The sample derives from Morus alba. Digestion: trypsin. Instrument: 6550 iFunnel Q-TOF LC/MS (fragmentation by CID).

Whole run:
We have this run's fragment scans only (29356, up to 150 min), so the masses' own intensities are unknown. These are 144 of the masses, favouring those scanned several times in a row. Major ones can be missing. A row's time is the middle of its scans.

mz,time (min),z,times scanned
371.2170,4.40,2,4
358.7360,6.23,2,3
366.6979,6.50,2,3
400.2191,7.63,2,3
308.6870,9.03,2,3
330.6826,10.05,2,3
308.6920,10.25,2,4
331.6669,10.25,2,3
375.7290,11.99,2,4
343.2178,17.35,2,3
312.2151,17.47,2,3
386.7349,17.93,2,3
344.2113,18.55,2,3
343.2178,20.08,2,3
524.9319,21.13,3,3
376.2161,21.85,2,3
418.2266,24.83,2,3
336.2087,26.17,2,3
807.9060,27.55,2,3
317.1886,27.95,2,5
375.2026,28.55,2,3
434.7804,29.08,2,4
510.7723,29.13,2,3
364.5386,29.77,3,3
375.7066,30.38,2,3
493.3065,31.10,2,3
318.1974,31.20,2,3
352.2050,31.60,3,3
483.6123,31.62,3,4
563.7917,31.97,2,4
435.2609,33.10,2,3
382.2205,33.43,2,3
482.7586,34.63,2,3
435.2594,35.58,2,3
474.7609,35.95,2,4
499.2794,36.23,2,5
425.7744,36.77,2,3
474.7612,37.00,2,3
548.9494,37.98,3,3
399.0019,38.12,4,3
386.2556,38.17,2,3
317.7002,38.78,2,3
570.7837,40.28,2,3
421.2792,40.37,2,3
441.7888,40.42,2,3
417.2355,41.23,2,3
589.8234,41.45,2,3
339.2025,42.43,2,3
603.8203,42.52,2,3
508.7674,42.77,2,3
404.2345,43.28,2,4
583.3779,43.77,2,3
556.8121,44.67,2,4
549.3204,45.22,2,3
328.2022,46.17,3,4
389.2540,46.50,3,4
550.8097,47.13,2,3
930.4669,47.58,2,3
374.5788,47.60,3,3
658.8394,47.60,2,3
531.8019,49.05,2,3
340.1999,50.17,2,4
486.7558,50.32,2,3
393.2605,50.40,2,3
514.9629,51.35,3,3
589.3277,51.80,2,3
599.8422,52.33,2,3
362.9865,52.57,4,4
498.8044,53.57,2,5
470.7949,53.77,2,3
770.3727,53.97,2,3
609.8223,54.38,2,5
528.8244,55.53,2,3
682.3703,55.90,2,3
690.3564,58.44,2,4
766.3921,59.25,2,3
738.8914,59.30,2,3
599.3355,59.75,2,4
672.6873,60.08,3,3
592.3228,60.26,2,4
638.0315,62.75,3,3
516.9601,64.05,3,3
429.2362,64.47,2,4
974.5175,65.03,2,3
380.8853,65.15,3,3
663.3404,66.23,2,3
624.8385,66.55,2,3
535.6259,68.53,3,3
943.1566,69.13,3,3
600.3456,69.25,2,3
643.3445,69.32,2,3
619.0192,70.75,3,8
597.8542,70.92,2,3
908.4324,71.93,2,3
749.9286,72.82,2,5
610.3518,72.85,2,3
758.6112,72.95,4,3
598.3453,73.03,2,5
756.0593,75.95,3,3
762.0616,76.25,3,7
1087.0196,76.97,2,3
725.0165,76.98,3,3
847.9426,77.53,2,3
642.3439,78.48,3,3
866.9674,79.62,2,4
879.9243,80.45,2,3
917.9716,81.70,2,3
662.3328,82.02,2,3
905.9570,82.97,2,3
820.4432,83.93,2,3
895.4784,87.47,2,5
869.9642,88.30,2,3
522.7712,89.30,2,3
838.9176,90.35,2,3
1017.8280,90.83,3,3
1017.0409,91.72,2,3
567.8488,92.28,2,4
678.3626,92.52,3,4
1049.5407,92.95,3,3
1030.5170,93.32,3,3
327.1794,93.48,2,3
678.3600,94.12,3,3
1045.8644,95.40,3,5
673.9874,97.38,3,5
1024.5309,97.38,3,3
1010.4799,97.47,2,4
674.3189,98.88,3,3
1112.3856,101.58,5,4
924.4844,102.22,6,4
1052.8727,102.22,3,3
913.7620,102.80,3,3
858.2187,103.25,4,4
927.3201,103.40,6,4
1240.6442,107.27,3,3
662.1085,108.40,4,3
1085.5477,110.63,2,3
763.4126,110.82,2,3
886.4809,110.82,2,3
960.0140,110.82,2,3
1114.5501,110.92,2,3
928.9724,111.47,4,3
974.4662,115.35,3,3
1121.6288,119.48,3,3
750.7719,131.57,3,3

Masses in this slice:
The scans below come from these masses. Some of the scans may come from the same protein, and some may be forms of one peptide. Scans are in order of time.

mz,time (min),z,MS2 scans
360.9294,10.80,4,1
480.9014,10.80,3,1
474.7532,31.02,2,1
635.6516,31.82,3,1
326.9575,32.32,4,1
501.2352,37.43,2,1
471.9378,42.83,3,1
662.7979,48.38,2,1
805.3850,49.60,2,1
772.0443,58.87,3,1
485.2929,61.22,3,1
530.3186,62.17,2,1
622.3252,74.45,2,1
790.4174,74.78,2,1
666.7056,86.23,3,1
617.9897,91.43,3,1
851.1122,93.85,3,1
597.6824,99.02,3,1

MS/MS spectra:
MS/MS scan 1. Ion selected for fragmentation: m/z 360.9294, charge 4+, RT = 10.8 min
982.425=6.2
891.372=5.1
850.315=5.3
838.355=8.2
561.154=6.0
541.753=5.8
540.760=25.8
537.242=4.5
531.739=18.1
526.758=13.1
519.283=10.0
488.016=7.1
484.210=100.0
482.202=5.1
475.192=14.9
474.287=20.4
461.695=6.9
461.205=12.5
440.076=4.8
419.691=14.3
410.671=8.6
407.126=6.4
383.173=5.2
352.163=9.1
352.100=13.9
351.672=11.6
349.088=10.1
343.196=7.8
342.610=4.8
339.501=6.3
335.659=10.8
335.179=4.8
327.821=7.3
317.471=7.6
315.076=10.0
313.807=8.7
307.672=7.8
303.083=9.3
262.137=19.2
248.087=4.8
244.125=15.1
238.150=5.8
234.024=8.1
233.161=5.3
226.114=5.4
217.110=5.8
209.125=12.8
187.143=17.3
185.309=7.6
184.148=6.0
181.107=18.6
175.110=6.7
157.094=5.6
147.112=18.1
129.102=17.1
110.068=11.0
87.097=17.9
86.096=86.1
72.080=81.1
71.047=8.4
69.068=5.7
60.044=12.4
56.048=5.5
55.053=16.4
Rank 1: VKDEHGDGELVDK (99%)
Assignments: {"147.112": "y1", "262.137": "y2", "181.107": "y3(2+)", "474.287": "y4", "343.196": "b3", "838.355": "b8", "419.691": "b8(2+)", "484.210": "b9(2+)", "540.760": "b10(2+)", "129.102": "y1-H2O", "244.125": "y2-H2O", "531.739": "b10-H2O(2+)", "72.080": "imm(V)", "86.096": "imm(L/I)"}

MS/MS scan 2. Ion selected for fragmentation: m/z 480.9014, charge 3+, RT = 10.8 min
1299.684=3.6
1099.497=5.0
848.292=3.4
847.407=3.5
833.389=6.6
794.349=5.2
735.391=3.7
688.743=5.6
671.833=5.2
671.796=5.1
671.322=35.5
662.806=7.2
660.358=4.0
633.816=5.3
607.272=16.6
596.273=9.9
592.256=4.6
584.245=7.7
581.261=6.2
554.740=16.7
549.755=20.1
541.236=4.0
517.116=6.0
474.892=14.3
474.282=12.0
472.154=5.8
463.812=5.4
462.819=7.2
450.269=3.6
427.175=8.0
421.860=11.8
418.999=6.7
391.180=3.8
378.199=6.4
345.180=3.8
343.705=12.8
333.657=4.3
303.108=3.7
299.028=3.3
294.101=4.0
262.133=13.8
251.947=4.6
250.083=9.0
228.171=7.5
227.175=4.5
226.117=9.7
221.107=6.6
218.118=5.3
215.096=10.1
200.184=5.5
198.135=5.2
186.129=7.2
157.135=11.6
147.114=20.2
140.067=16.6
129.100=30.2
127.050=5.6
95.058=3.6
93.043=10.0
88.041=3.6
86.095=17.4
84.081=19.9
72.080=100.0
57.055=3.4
Rank 1: VKDEHGDGELVDK (90%)
Assignments: {"147.114": "y1", "660.358": "y6", "549.755": "y10(2+)", "607.272": "y11(2+)", "671.322": "y12(2+)", "228.171": "b2", "391.180": "b7(2+)", "541.236": "y10-NH3(2+)", "662.806": "y12-NH3(2+)", "72.080": "imm(V)", "84.081": "imm(K-NH3)", "86.095": "imm(L/I)"}

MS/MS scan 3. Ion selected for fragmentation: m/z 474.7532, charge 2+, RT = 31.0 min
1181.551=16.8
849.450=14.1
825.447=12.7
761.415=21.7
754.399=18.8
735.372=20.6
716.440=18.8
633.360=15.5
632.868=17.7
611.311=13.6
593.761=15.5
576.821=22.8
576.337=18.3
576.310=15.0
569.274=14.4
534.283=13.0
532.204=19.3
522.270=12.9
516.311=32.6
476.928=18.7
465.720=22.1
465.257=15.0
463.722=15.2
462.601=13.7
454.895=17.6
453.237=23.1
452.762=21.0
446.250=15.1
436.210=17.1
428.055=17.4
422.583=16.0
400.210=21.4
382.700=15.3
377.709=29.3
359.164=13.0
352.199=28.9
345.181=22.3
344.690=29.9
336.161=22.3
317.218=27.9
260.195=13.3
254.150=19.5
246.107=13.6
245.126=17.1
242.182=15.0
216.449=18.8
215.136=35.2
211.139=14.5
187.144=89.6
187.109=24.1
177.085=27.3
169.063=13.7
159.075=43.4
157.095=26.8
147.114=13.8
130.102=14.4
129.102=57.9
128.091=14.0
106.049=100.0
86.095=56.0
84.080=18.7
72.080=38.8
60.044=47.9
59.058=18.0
Rank 1: TIGQITASAS (90%)
Assignments: {"106.049": "y1", "177.085": "y2", "436.210": "y5", "215.136": "b2", "159.075": "y2-H2O", "246.107": "y3-H2O", "254.150": "b3-H2O", "754.399": "b8-H2O", "825.447": "b9-H2O", "187.144": "a2", "60.044": "imm(S)", "86.095": "imm(L/I)"}

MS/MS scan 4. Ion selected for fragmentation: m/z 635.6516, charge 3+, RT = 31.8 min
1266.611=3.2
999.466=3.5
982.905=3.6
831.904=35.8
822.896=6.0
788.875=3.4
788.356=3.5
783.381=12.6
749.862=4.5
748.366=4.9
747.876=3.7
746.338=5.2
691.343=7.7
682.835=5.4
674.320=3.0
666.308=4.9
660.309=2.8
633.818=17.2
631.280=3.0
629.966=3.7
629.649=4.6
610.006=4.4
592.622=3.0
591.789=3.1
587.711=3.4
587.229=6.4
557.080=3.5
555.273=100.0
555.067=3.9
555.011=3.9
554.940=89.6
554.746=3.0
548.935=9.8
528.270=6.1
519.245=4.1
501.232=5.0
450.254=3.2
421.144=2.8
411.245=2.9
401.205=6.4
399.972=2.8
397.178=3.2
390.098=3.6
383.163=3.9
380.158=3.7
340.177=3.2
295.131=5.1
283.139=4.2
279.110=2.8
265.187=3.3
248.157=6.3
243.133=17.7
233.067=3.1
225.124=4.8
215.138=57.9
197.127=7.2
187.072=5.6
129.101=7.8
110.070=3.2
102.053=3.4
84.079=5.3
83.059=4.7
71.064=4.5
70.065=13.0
Rank 1: ELPANNPGLHTTPDEATK (90%)
Assignments: {"248.157": "y2", "660.309": "y6", "999.466": "y9", "1266.611": "y12", "633.818": "y12(2+)", "747.876": "y14(2+)", "783.381": "y15(2+)", "831.904": "y16(2+)", "554.940": "y16(3+)", "243.133": "b2", "129.101": "y1-H2O", "822.896": "y16-H2O(2+)", "225.124": "b2-H2O", "215.138": "a2", "629.649": "p-H2O(3+)", "629.966": "p-NH3(3+)", "283.139": "int PAN", "383.163": "int NNPG", "397.178": "int PANN", "70.065": "imm(P)", "84.079": "imm(K-NH3)", "110.070": "imm(H)", "555.273": "y16(3+) iso1"}

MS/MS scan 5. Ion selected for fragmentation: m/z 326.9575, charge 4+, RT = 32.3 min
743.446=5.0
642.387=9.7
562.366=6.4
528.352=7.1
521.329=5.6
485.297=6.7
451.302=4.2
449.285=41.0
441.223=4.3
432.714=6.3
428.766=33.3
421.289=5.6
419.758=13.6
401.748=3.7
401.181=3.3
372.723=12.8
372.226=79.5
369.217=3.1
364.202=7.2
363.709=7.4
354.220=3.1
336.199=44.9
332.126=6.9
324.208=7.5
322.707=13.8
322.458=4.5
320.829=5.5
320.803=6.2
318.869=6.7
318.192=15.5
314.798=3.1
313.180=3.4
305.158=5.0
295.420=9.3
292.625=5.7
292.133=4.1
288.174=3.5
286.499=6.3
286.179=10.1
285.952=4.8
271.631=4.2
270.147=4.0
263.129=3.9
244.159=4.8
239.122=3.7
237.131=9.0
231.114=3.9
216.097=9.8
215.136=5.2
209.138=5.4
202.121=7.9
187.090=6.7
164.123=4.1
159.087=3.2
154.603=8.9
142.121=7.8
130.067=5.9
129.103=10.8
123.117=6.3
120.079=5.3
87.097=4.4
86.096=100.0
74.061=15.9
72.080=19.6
Rank 1: HVVLITNVKPGK (99%)
Assignments: {"74.061": "y1(2+)", "528.352": "y5", "642.387": "y6", "743.446": "y7", "372.226": "y7(2+)", "428.766": "y8(2+)", "286.179": "y8(3+)", "237.131": "b2", "336.199": "b3", "449.285": "b4", "562.366": "b5", "129.103": "y1-H2O", "363.709": "y7-NH3(2+)", "419.758": "y8-H2O(2+)", "318.192": "b3-H2O", "209.138": "a2", "421.289": "a4", "322.458": "p-H2O(4+)", "216.097": "int TN", "72.080": "imm(V)", "86.096": "imm(L/I)"}

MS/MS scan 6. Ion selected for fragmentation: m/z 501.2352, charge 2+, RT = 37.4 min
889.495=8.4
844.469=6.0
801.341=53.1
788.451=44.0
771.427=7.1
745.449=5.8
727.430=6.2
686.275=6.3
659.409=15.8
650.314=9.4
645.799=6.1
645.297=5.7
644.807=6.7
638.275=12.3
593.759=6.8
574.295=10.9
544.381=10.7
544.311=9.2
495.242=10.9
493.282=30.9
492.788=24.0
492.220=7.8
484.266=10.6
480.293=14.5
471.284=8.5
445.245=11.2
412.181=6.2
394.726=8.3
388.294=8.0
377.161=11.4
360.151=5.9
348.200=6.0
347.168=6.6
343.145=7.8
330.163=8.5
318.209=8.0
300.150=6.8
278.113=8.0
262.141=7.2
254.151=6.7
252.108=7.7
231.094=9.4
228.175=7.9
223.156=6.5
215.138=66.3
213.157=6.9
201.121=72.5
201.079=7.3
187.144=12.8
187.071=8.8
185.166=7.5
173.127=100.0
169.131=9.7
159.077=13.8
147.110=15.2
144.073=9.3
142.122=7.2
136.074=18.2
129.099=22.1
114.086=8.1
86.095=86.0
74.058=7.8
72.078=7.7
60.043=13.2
Rank 1: SLYNFDDK (98%)
Assignments: {"147.110": "y1", "262.141": "y2", "377.161": "y3", "638.275": "y5", "801.341": "y6", "201.121": "b2", "129.099": "y1-H2O", "60.043": "a1", "173.127": "a2", "492.220": "p-H2O(2+)", "278.113": "int YN", "86.095": "imm(L/I)", "136.074": "imm(Y)"}

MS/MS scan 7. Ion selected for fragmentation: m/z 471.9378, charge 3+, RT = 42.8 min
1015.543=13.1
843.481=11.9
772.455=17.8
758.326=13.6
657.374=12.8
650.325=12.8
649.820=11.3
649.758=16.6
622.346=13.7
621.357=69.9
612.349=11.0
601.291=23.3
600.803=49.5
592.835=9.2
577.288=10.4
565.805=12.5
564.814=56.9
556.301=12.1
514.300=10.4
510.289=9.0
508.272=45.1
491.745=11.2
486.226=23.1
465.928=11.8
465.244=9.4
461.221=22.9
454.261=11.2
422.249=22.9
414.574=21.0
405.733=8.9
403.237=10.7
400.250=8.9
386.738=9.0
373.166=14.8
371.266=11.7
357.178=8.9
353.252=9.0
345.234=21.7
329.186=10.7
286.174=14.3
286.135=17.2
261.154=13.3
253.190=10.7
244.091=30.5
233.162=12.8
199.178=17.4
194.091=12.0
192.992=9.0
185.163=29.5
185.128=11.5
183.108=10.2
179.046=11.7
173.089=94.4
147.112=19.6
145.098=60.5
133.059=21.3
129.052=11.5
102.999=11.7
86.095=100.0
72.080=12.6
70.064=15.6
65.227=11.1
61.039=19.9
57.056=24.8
Rank 1: TALLGDAPSVDVKK (80%)
Assignments: {"147.112": "y1", "772.455": "y7", "422.249": "y8(2+)", "1015.543": "y10", "508.272": "y10(2+)", "564.814": "y11(2+)", "621.357": "y12(2+)", "414.574": "y12(3+)", "173.089": "b2", "286.174": "b3", "556.301": "y11-NH3(2+)", "612.349": "y12-H2O(2+)", "145.098": "a2", "465.928": "p-H2O(3+)", "185.128": "int AL", "244.091": "int GDA", "357.178": "int LGDA", "70.064": "imm(P)", "72.080": "imm(V)", "86.095": "imm(L/I)"}

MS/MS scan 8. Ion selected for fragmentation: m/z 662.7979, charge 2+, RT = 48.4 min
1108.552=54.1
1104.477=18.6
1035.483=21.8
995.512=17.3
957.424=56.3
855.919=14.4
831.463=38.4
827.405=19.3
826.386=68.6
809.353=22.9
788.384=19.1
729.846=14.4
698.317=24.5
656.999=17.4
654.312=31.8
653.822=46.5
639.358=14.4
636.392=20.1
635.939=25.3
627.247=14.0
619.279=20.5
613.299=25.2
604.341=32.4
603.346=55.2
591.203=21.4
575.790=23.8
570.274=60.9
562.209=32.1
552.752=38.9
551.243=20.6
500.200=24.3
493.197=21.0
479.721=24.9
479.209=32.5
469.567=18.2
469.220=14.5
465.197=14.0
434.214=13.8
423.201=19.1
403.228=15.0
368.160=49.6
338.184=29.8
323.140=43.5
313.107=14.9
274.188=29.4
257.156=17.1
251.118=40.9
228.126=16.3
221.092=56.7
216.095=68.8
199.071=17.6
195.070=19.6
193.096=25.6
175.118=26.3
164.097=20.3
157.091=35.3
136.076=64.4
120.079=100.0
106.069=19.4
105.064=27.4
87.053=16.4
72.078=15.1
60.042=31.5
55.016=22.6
Rank 1: GYFMQQTM[+15.9949]FR (99%)
Assignments: {"175.118": "y1", "469.220": "y3", "570.274": "y4", "698.317": "y5", "826.386": "y6", "957.424": "y7", "479.209": "y7(2+)", "1104.477": "y8", "552.752": "y8(2+)", "221.092": "b2", "368.160": "b3", "627.247": "b5", "809.353": "y6-NH3", "193.096": "a2", "120.079": "imm(F)", "136.076": "imm(Y)"}

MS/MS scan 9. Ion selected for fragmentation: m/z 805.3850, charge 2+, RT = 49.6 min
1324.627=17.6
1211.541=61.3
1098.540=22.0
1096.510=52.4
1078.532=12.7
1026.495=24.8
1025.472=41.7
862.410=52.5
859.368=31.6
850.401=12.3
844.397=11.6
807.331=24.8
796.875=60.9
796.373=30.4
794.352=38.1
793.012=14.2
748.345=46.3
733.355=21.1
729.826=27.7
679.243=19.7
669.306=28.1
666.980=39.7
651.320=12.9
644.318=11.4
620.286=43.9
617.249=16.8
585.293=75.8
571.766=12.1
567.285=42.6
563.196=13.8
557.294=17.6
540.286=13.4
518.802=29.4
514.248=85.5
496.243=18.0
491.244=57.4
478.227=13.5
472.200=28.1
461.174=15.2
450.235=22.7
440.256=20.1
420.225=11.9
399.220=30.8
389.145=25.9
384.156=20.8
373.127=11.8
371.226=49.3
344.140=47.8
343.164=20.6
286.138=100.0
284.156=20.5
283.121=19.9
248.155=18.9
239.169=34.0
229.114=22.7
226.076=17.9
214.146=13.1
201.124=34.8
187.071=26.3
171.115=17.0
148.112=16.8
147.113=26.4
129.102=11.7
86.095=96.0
Rank 1: IGDLDAYEIEGGETK (99%)
Assignments: {"147.113": "y1", "491.244": "y5", "620.286": "y6", "862.410": "y8", "1025.472": "y9", "1096.510": "y10", "1211.541": "y11", "1324.627": "y12", "171.115": "b2", "286.138": "b3", "399.220": "b4", "514.248": "b5", "585.293": "b6", "748.345": "b7", "129.102": "y1-H2O", "844.397": "y8-H2O", "496.243": "b5-H2O", "859.368": "b8-H2O", "371.226": "a4", "557.294": "a6", "796.373": "p-H2O(2+)", "796.875": "p-NH3(2+)", "187.071": "int DA", "86.095": "imm(L/I)"}

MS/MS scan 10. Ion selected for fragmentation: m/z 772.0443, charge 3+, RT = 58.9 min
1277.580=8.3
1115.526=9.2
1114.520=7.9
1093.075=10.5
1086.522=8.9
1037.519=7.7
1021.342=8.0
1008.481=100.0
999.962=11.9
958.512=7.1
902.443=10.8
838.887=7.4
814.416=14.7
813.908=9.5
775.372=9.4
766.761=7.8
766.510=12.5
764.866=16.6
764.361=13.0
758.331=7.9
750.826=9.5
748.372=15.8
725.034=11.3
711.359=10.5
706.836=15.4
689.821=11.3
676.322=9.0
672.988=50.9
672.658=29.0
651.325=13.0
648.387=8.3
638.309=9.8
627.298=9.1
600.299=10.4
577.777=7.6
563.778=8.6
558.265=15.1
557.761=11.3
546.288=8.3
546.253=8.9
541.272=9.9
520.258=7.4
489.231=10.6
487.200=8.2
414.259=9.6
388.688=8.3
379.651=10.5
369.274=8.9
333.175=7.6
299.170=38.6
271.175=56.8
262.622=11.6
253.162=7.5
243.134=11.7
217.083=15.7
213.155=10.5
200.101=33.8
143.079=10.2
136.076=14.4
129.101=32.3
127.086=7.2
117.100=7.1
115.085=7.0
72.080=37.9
Rank 1: AAGVPYEVHIYPGNAHAFMNR (90%)
Assignments: {"638.309": "y5", "775.372": "y6", "1114.520": "y10", "557.761": "y10(2+)", "1277.580": "y11", "764.361": "y13(2+)", "813.908": "y14(2+)", "1008.481": "y17(2+)", "1086.522": "y19(2+)", "143.079": "b2", "200.101": "b3", "299.170": "b4", "758.331": "y6-NH3", "999.962": "y17-NH3(2+)", "541.272": "b6-H2O", "115.085": "a2", "271.175": "a4", "489.231": "int VPYE", "72.080": "imm(V)", "136.076": "imm(Y)", "558.265": "y10(2+) iso1", "764.866": "y13(2+) iso1", "814.416": "y14(2+) iso1", "1115.526": "y10 iso1"}

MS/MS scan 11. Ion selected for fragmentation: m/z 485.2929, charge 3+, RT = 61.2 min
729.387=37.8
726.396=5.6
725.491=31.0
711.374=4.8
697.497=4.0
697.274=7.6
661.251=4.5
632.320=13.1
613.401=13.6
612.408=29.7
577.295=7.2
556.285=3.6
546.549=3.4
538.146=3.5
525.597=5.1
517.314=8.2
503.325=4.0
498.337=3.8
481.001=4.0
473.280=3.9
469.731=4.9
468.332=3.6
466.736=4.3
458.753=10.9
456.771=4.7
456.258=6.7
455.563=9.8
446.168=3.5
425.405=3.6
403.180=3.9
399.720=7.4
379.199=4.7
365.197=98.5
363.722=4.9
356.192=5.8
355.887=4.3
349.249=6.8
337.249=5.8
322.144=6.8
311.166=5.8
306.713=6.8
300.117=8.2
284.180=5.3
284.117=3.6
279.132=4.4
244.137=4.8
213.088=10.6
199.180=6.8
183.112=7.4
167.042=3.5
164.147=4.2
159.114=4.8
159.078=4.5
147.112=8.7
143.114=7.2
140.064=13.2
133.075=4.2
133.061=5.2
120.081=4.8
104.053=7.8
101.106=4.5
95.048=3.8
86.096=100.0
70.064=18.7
Rank 1: no reliable match

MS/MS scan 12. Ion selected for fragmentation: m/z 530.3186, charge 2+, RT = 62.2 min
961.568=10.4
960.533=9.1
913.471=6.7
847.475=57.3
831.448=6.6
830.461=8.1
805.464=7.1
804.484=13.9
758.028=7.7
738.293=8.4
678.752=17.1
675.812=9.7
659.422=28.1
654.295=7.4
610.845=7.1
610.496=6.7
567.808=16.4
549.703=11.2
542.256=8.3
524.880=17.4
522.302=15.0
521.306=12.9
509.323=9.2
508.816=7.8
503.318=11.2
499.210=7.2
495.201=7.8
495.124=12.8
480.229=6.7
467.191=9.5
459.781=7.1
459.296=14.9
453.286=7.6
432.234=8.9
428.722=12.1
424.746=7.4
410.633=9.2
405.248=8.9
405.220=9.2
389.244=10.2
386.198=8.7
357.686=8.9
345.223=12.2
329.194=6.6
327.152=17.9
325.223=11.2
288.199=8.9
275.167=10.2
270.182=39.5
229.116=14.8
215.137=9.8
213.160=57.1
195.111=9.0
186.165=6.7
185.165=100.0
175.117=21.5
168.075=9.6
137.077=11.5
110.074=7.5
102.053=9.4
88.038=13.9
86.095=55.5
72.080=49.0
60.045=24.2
Rank 1: VLGMSLLK[+43.0058]R (90%)
Assignments: {"175.117": "y1", "459.296": "y3", "659.422": "y5", "847.475": "y7", "213.160": "b2", "270.182": "b3", "329.194": "y2-NH3", "830.461": "y7-NH3", "185.165": "a2", "521.306": "p-H2O(2+)", "60.045": "imm(S)", "72.080": "imm(V)", "86.095": "imm(L/I)", "186.165": "a2 iso1"}

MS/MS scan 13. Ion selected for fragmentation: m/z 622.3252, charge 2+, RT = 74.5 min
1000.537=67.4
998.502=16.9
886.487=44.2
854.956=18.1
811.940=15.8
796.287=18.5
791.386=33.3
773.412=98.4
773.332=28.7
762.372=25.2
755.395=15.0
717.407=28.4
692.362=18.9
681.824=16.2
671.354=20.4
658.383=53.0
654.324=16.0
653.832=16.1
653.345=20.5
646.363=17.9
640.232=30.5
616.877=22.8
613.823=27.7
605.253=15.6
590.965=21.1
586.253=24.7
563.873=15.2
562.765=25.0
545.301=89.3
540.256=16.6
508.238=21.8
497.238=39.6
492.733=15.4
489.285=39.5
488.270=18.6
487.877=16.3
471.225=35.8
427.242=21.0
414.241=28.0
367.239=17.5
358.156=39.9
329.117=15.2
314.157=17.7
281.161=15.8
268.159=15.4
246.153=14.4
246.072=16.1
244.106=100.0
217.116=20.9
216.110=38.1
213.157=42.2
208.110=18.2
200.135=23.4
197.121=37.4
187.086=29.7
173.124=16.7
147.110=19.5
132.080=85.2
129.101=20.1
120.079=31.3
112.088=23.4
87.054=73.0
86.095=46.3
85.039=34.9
Rank 1: GWNLDLGELAR (99%)
Assignments: {"246.153": "y2", "488.270": "y4", "545.301": "y5", "658.383": "y6", "773.412": "y7", "886.487": "y8", "1000.537": "y9", "244.106": "b2", "358.156": "b3", "471.225": "b4", "586.253": "b5", "998.502": "b9", "755.395": "y7-H2O", "216.110": "a2", "86.095": "imm(L/I)", "87.054": "imm(N)", "112.088": "imm(R-NH3)"}

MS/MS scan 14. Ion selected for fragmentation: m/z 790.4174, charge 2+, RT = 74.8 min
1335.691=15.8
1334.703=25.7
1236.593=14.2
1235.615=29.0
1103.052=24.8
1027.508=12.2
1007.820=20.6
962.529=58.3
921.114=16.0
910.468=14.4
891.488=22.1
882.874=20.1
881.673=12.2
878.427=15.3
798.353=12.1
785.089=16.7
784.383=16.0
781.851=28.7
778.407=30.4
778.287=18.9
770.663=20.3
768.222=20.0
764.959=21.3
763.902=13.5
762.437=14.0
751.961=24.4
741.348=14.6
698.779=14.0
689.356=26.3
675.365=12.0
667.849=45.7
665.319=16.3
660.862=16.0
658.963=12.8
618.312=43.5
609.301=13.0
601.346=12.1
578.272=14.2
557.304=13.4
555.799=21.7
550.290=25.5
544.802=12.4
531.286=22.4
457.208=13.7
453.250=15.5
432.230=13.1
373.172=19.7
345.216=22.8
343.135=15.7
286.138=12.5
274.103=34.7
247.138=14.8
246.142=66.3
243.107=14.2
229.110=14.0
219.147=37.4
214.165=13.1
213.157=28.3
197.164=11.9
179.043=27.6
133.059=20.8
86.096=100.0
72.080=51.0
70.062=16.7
Rank 1: VHDVVEVLASGEVLN (99%)
Assignments: {"133.059": "y1", "246.142": "y2", "345.216": "y3", "531.286": "y5", "618.312": "y6", "689.356": "y7", "550.290": "b5", "778.407": "b7", "891.488": "b8", "962.529": "b9", "1235.615": "b12", "1334.703": "b13", "667.849": "b13(2+)", "609.301": "b12-H2O(2+)", "213.157": "int VL", "274.103": "int SGE", "286.138": "int GEV", "373.172": "int SGEV", "72.080": "imm(V)", "86.096": "imm(L/I)"}

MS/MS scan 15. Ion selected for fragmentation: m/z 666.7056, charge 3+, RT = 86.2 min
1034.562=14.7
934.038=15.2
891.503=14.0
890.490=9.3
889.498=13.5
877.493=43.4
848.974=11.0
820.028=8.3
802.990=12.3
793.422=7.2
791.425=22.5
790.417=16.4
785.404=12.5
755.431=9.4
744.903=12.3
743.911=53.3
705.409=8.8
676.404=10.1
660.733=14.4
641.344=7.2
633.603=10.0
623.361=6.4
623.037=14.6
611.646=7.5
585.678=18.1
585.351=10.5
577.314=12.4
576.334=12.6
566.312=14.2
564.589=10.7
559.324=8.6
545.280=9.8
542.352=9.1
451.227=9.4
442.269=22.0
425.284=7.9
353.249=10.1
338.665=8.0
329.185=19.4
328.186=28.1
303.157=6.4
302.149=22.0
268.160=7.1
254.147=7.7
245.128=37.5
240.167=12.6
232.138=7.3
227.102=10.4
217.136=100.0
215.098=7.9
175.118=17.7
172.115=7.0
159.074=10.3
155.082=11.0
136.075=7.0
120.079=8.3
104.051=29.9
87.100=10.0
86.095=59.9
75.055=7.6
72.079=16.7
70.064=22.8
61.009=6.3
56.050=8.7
Rank 1: unknown

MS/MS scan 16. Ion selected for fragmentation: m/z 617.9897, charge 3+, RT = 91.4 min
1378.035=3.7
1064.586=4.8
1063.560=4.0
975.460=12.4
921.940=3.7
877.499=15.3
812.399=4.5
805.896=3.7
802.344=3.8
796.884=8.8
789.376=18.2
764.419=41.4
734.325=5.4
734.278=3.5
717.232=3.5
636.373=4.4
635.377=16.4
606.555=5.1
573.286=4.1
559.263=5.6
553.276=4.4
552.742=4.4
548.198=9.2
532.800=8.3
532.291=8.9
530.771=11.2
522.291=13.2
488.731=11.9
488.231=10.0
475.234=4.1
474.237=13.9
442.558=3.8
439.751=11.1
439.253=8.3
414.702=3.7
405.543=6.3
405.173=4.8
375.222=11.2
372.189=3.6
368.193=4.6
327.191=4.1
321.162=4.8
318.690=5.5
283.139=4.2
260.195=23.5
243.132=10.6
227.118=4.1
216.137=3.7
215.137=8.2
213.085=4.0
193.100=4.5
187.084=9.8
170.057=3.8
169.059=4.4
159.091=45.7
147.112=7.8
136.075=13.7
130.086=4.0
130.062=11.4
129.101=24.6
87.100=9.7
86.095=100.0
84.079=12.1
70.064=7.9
Rank 1: IKDPDGYWIEIFDLK (99%)
Assignments: {"147.112": "y1", "260.195": "y2", "375.222": "y3", "522.291": "y4", "635.377": "y5", "764.419": "y6", "877.499": "y7", "439.253": "y7(2+)", "532.291": "y8(2+)", "805.896": "y13(2+)", "789.376": "b7", "975.460": "b8", "488.231": "b8(2+)", "796.884": "b13(2+)", "129.101": "y1-H2O", "130.086": "y1-NH3", "213.085": "int DP", "215.137": "int IE-CO", "243.132": "int IE", "70.064": "imm(P)", "84.079": "imm(K-NH3)", "86.095": "imm(L/I)", "136.075": "imm(Y)", "159.091": "imm(W)", "87.100": "imm(L/I) iso1", "488.731": "b8(2+) iso1"}

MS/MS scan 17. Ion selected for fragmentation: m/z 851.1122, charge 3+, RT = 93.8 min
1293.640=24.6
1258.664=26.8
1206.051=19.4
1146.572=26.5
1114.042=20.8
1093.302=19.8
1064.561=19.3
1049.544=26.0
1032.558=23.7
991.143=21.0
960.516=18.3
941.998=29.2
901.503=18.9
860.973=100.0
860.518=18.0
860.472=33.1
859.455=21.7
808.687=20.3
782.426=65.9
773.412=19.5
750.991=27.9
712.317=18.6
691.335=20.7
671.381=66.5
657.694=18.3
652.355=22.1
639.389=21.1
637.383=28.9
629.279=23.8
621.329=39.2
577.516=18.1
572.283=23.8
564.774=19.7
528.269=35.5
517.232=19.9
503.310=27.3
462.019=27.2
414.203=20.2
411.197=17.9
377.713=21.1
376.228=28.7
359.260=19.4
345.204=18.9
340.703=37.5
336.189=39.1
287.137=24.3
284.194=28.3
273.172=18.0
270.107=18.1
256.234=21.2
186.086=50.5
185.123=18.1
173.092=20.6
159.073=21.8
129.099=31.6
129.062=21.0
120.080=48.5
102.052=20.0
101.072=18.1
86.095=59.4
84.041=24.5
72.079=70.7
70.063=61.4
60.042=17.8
Rank 1: IAVTFVNGVEEVFDATSTPAQSIR (90%)
Assignments: {"671.381": "y6", "336.189": "y6(2+)", "859.455": "y8", "960.516": "y9", "1146.572": "y11", "1293.640": "y12", "284.194": "b3", "901.503": "b9", "1258.664": "b12", "377.713": "y7-H2O(2+)", "70.063": "imm(P)", "72.079": "imm(V)", "86.095": "imm(L/I)", "101.072": "imm(Q)", "120.080": "imm(F)"}

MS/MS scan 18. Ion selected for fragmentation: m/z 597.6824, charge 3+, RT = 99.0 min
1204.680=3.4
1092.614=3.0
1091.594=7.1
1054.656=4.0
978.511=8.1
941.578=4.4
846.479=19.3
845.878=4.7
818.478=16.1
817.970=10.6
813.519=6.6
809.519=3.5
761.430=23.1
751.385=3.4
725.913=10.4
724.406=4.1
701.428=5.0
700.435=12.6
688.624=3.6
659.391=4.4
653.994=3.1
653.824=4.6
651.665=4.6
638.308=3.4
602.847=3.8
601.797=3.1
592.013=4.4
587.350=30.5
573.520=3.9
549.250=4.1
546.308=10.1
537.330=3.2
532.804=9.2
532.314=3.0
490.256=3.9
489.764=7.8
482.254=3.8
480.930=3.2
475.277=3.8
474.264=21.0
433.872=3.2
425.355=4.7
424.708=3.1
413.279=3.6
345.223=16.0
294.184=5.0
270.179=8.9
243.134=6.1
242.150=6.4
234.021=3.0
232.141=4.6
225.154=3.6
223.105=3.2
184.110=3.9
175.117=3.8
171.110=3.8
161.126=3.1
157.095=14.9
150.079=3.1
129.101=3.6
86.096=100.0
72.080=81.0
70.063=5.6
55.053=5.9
Rank 1: no reliable match

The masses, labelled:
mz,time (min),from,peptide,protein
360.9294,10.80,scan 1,VKDEHGDGELVDK,"6-phosphogluconate dehydrogenase, decarboxylating (W9S0V2)"
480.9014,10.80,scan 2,VKDEHGDGELVDK,"6-phosphogluconate dehydrogenase, decarboxylating (W9S0V2)"
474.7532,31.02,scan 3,TIGQITASAS,Lactoylglutathione lyase (W9SXH6)
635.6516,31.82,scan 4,ELPANNPGLHTTPDEATK,Lactoylglutathione lyase (W9SXH6)
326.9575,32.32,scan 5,HVVLITNVKPGK,Putative methionine--tRNA ligase (W9RLU8)
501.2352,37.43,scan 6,SLYNFDDK,Putative methionine--tRNA ligase (W9RLU8)
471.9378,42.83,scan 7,TALLGDAPSVDVKK (uncertain),"ATP synthase subunit gamma, mitochondrial (W9RZL6), if the peptide is right"
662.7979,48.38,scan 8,GYFMQQTM[+15.9949]FR,Lactoylglutathione lyase (W9SXH6)
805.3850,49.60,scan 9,IGDLDAYEIEGGETK,"ATP synthase subunit gamma, mitochondrial (W9RZL6)"
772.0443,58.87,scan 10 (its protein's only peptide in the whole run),AAGVPYEVHIYPGNAHAFMNR,Dienelactone hydrolase domain-containing protein (W9QI13) (rests on one peptide)
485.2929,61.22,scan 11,unknown,-
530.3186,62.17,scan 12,VLGMSLLK[+43.0058]R,Lactoylglutathione lyase (W9SXH6)
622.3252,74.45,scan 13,GWNLDLGELAR,"6-phosphogluconate dehydrogenase, decarboxylating (W9S0V2)"
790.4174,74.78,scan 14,VHDVVEVLASGEVLN,Purple acid phosphatase (W9SPY4)
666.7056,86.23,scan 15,unknown,-
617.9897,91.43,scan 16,IKDPDGYWIEIFDLK,Lactoylglutathione lyase (W9SXH6)
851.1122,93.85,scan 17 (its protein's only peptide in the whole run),IAVTFVNGVEEVFDATSTPAQSIR,Large ribosomal subunit protein mL53 (W9QFR6) (rests on one peptide)
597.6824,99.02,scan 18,unknown,-

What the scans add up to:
- Scans 1, 2 and 13: 2 peptides of 6-phosphogluconate dehydrogenase, decarboxylating (L484_012090, W9S0V2, Morus notabilis). These scans cover residues 247-259 and 362-372 of its 495 residues.
- Scans 3, 4, 8, 12 and 16: 5 peptides of Lactoylglutathione lyase (L484_020618, W9SXH6, Morus notabilis). These scans cover residues 58-85, 99-107 and 212-236 of its 236 residues.
- Scans 5 and 6: 2 peptides of Putative methionine--tRNA ligase (L484_011249, W9RLU8, Morus notabilis). These scans cover residues 41-48 and 274-285 of its 380 residues.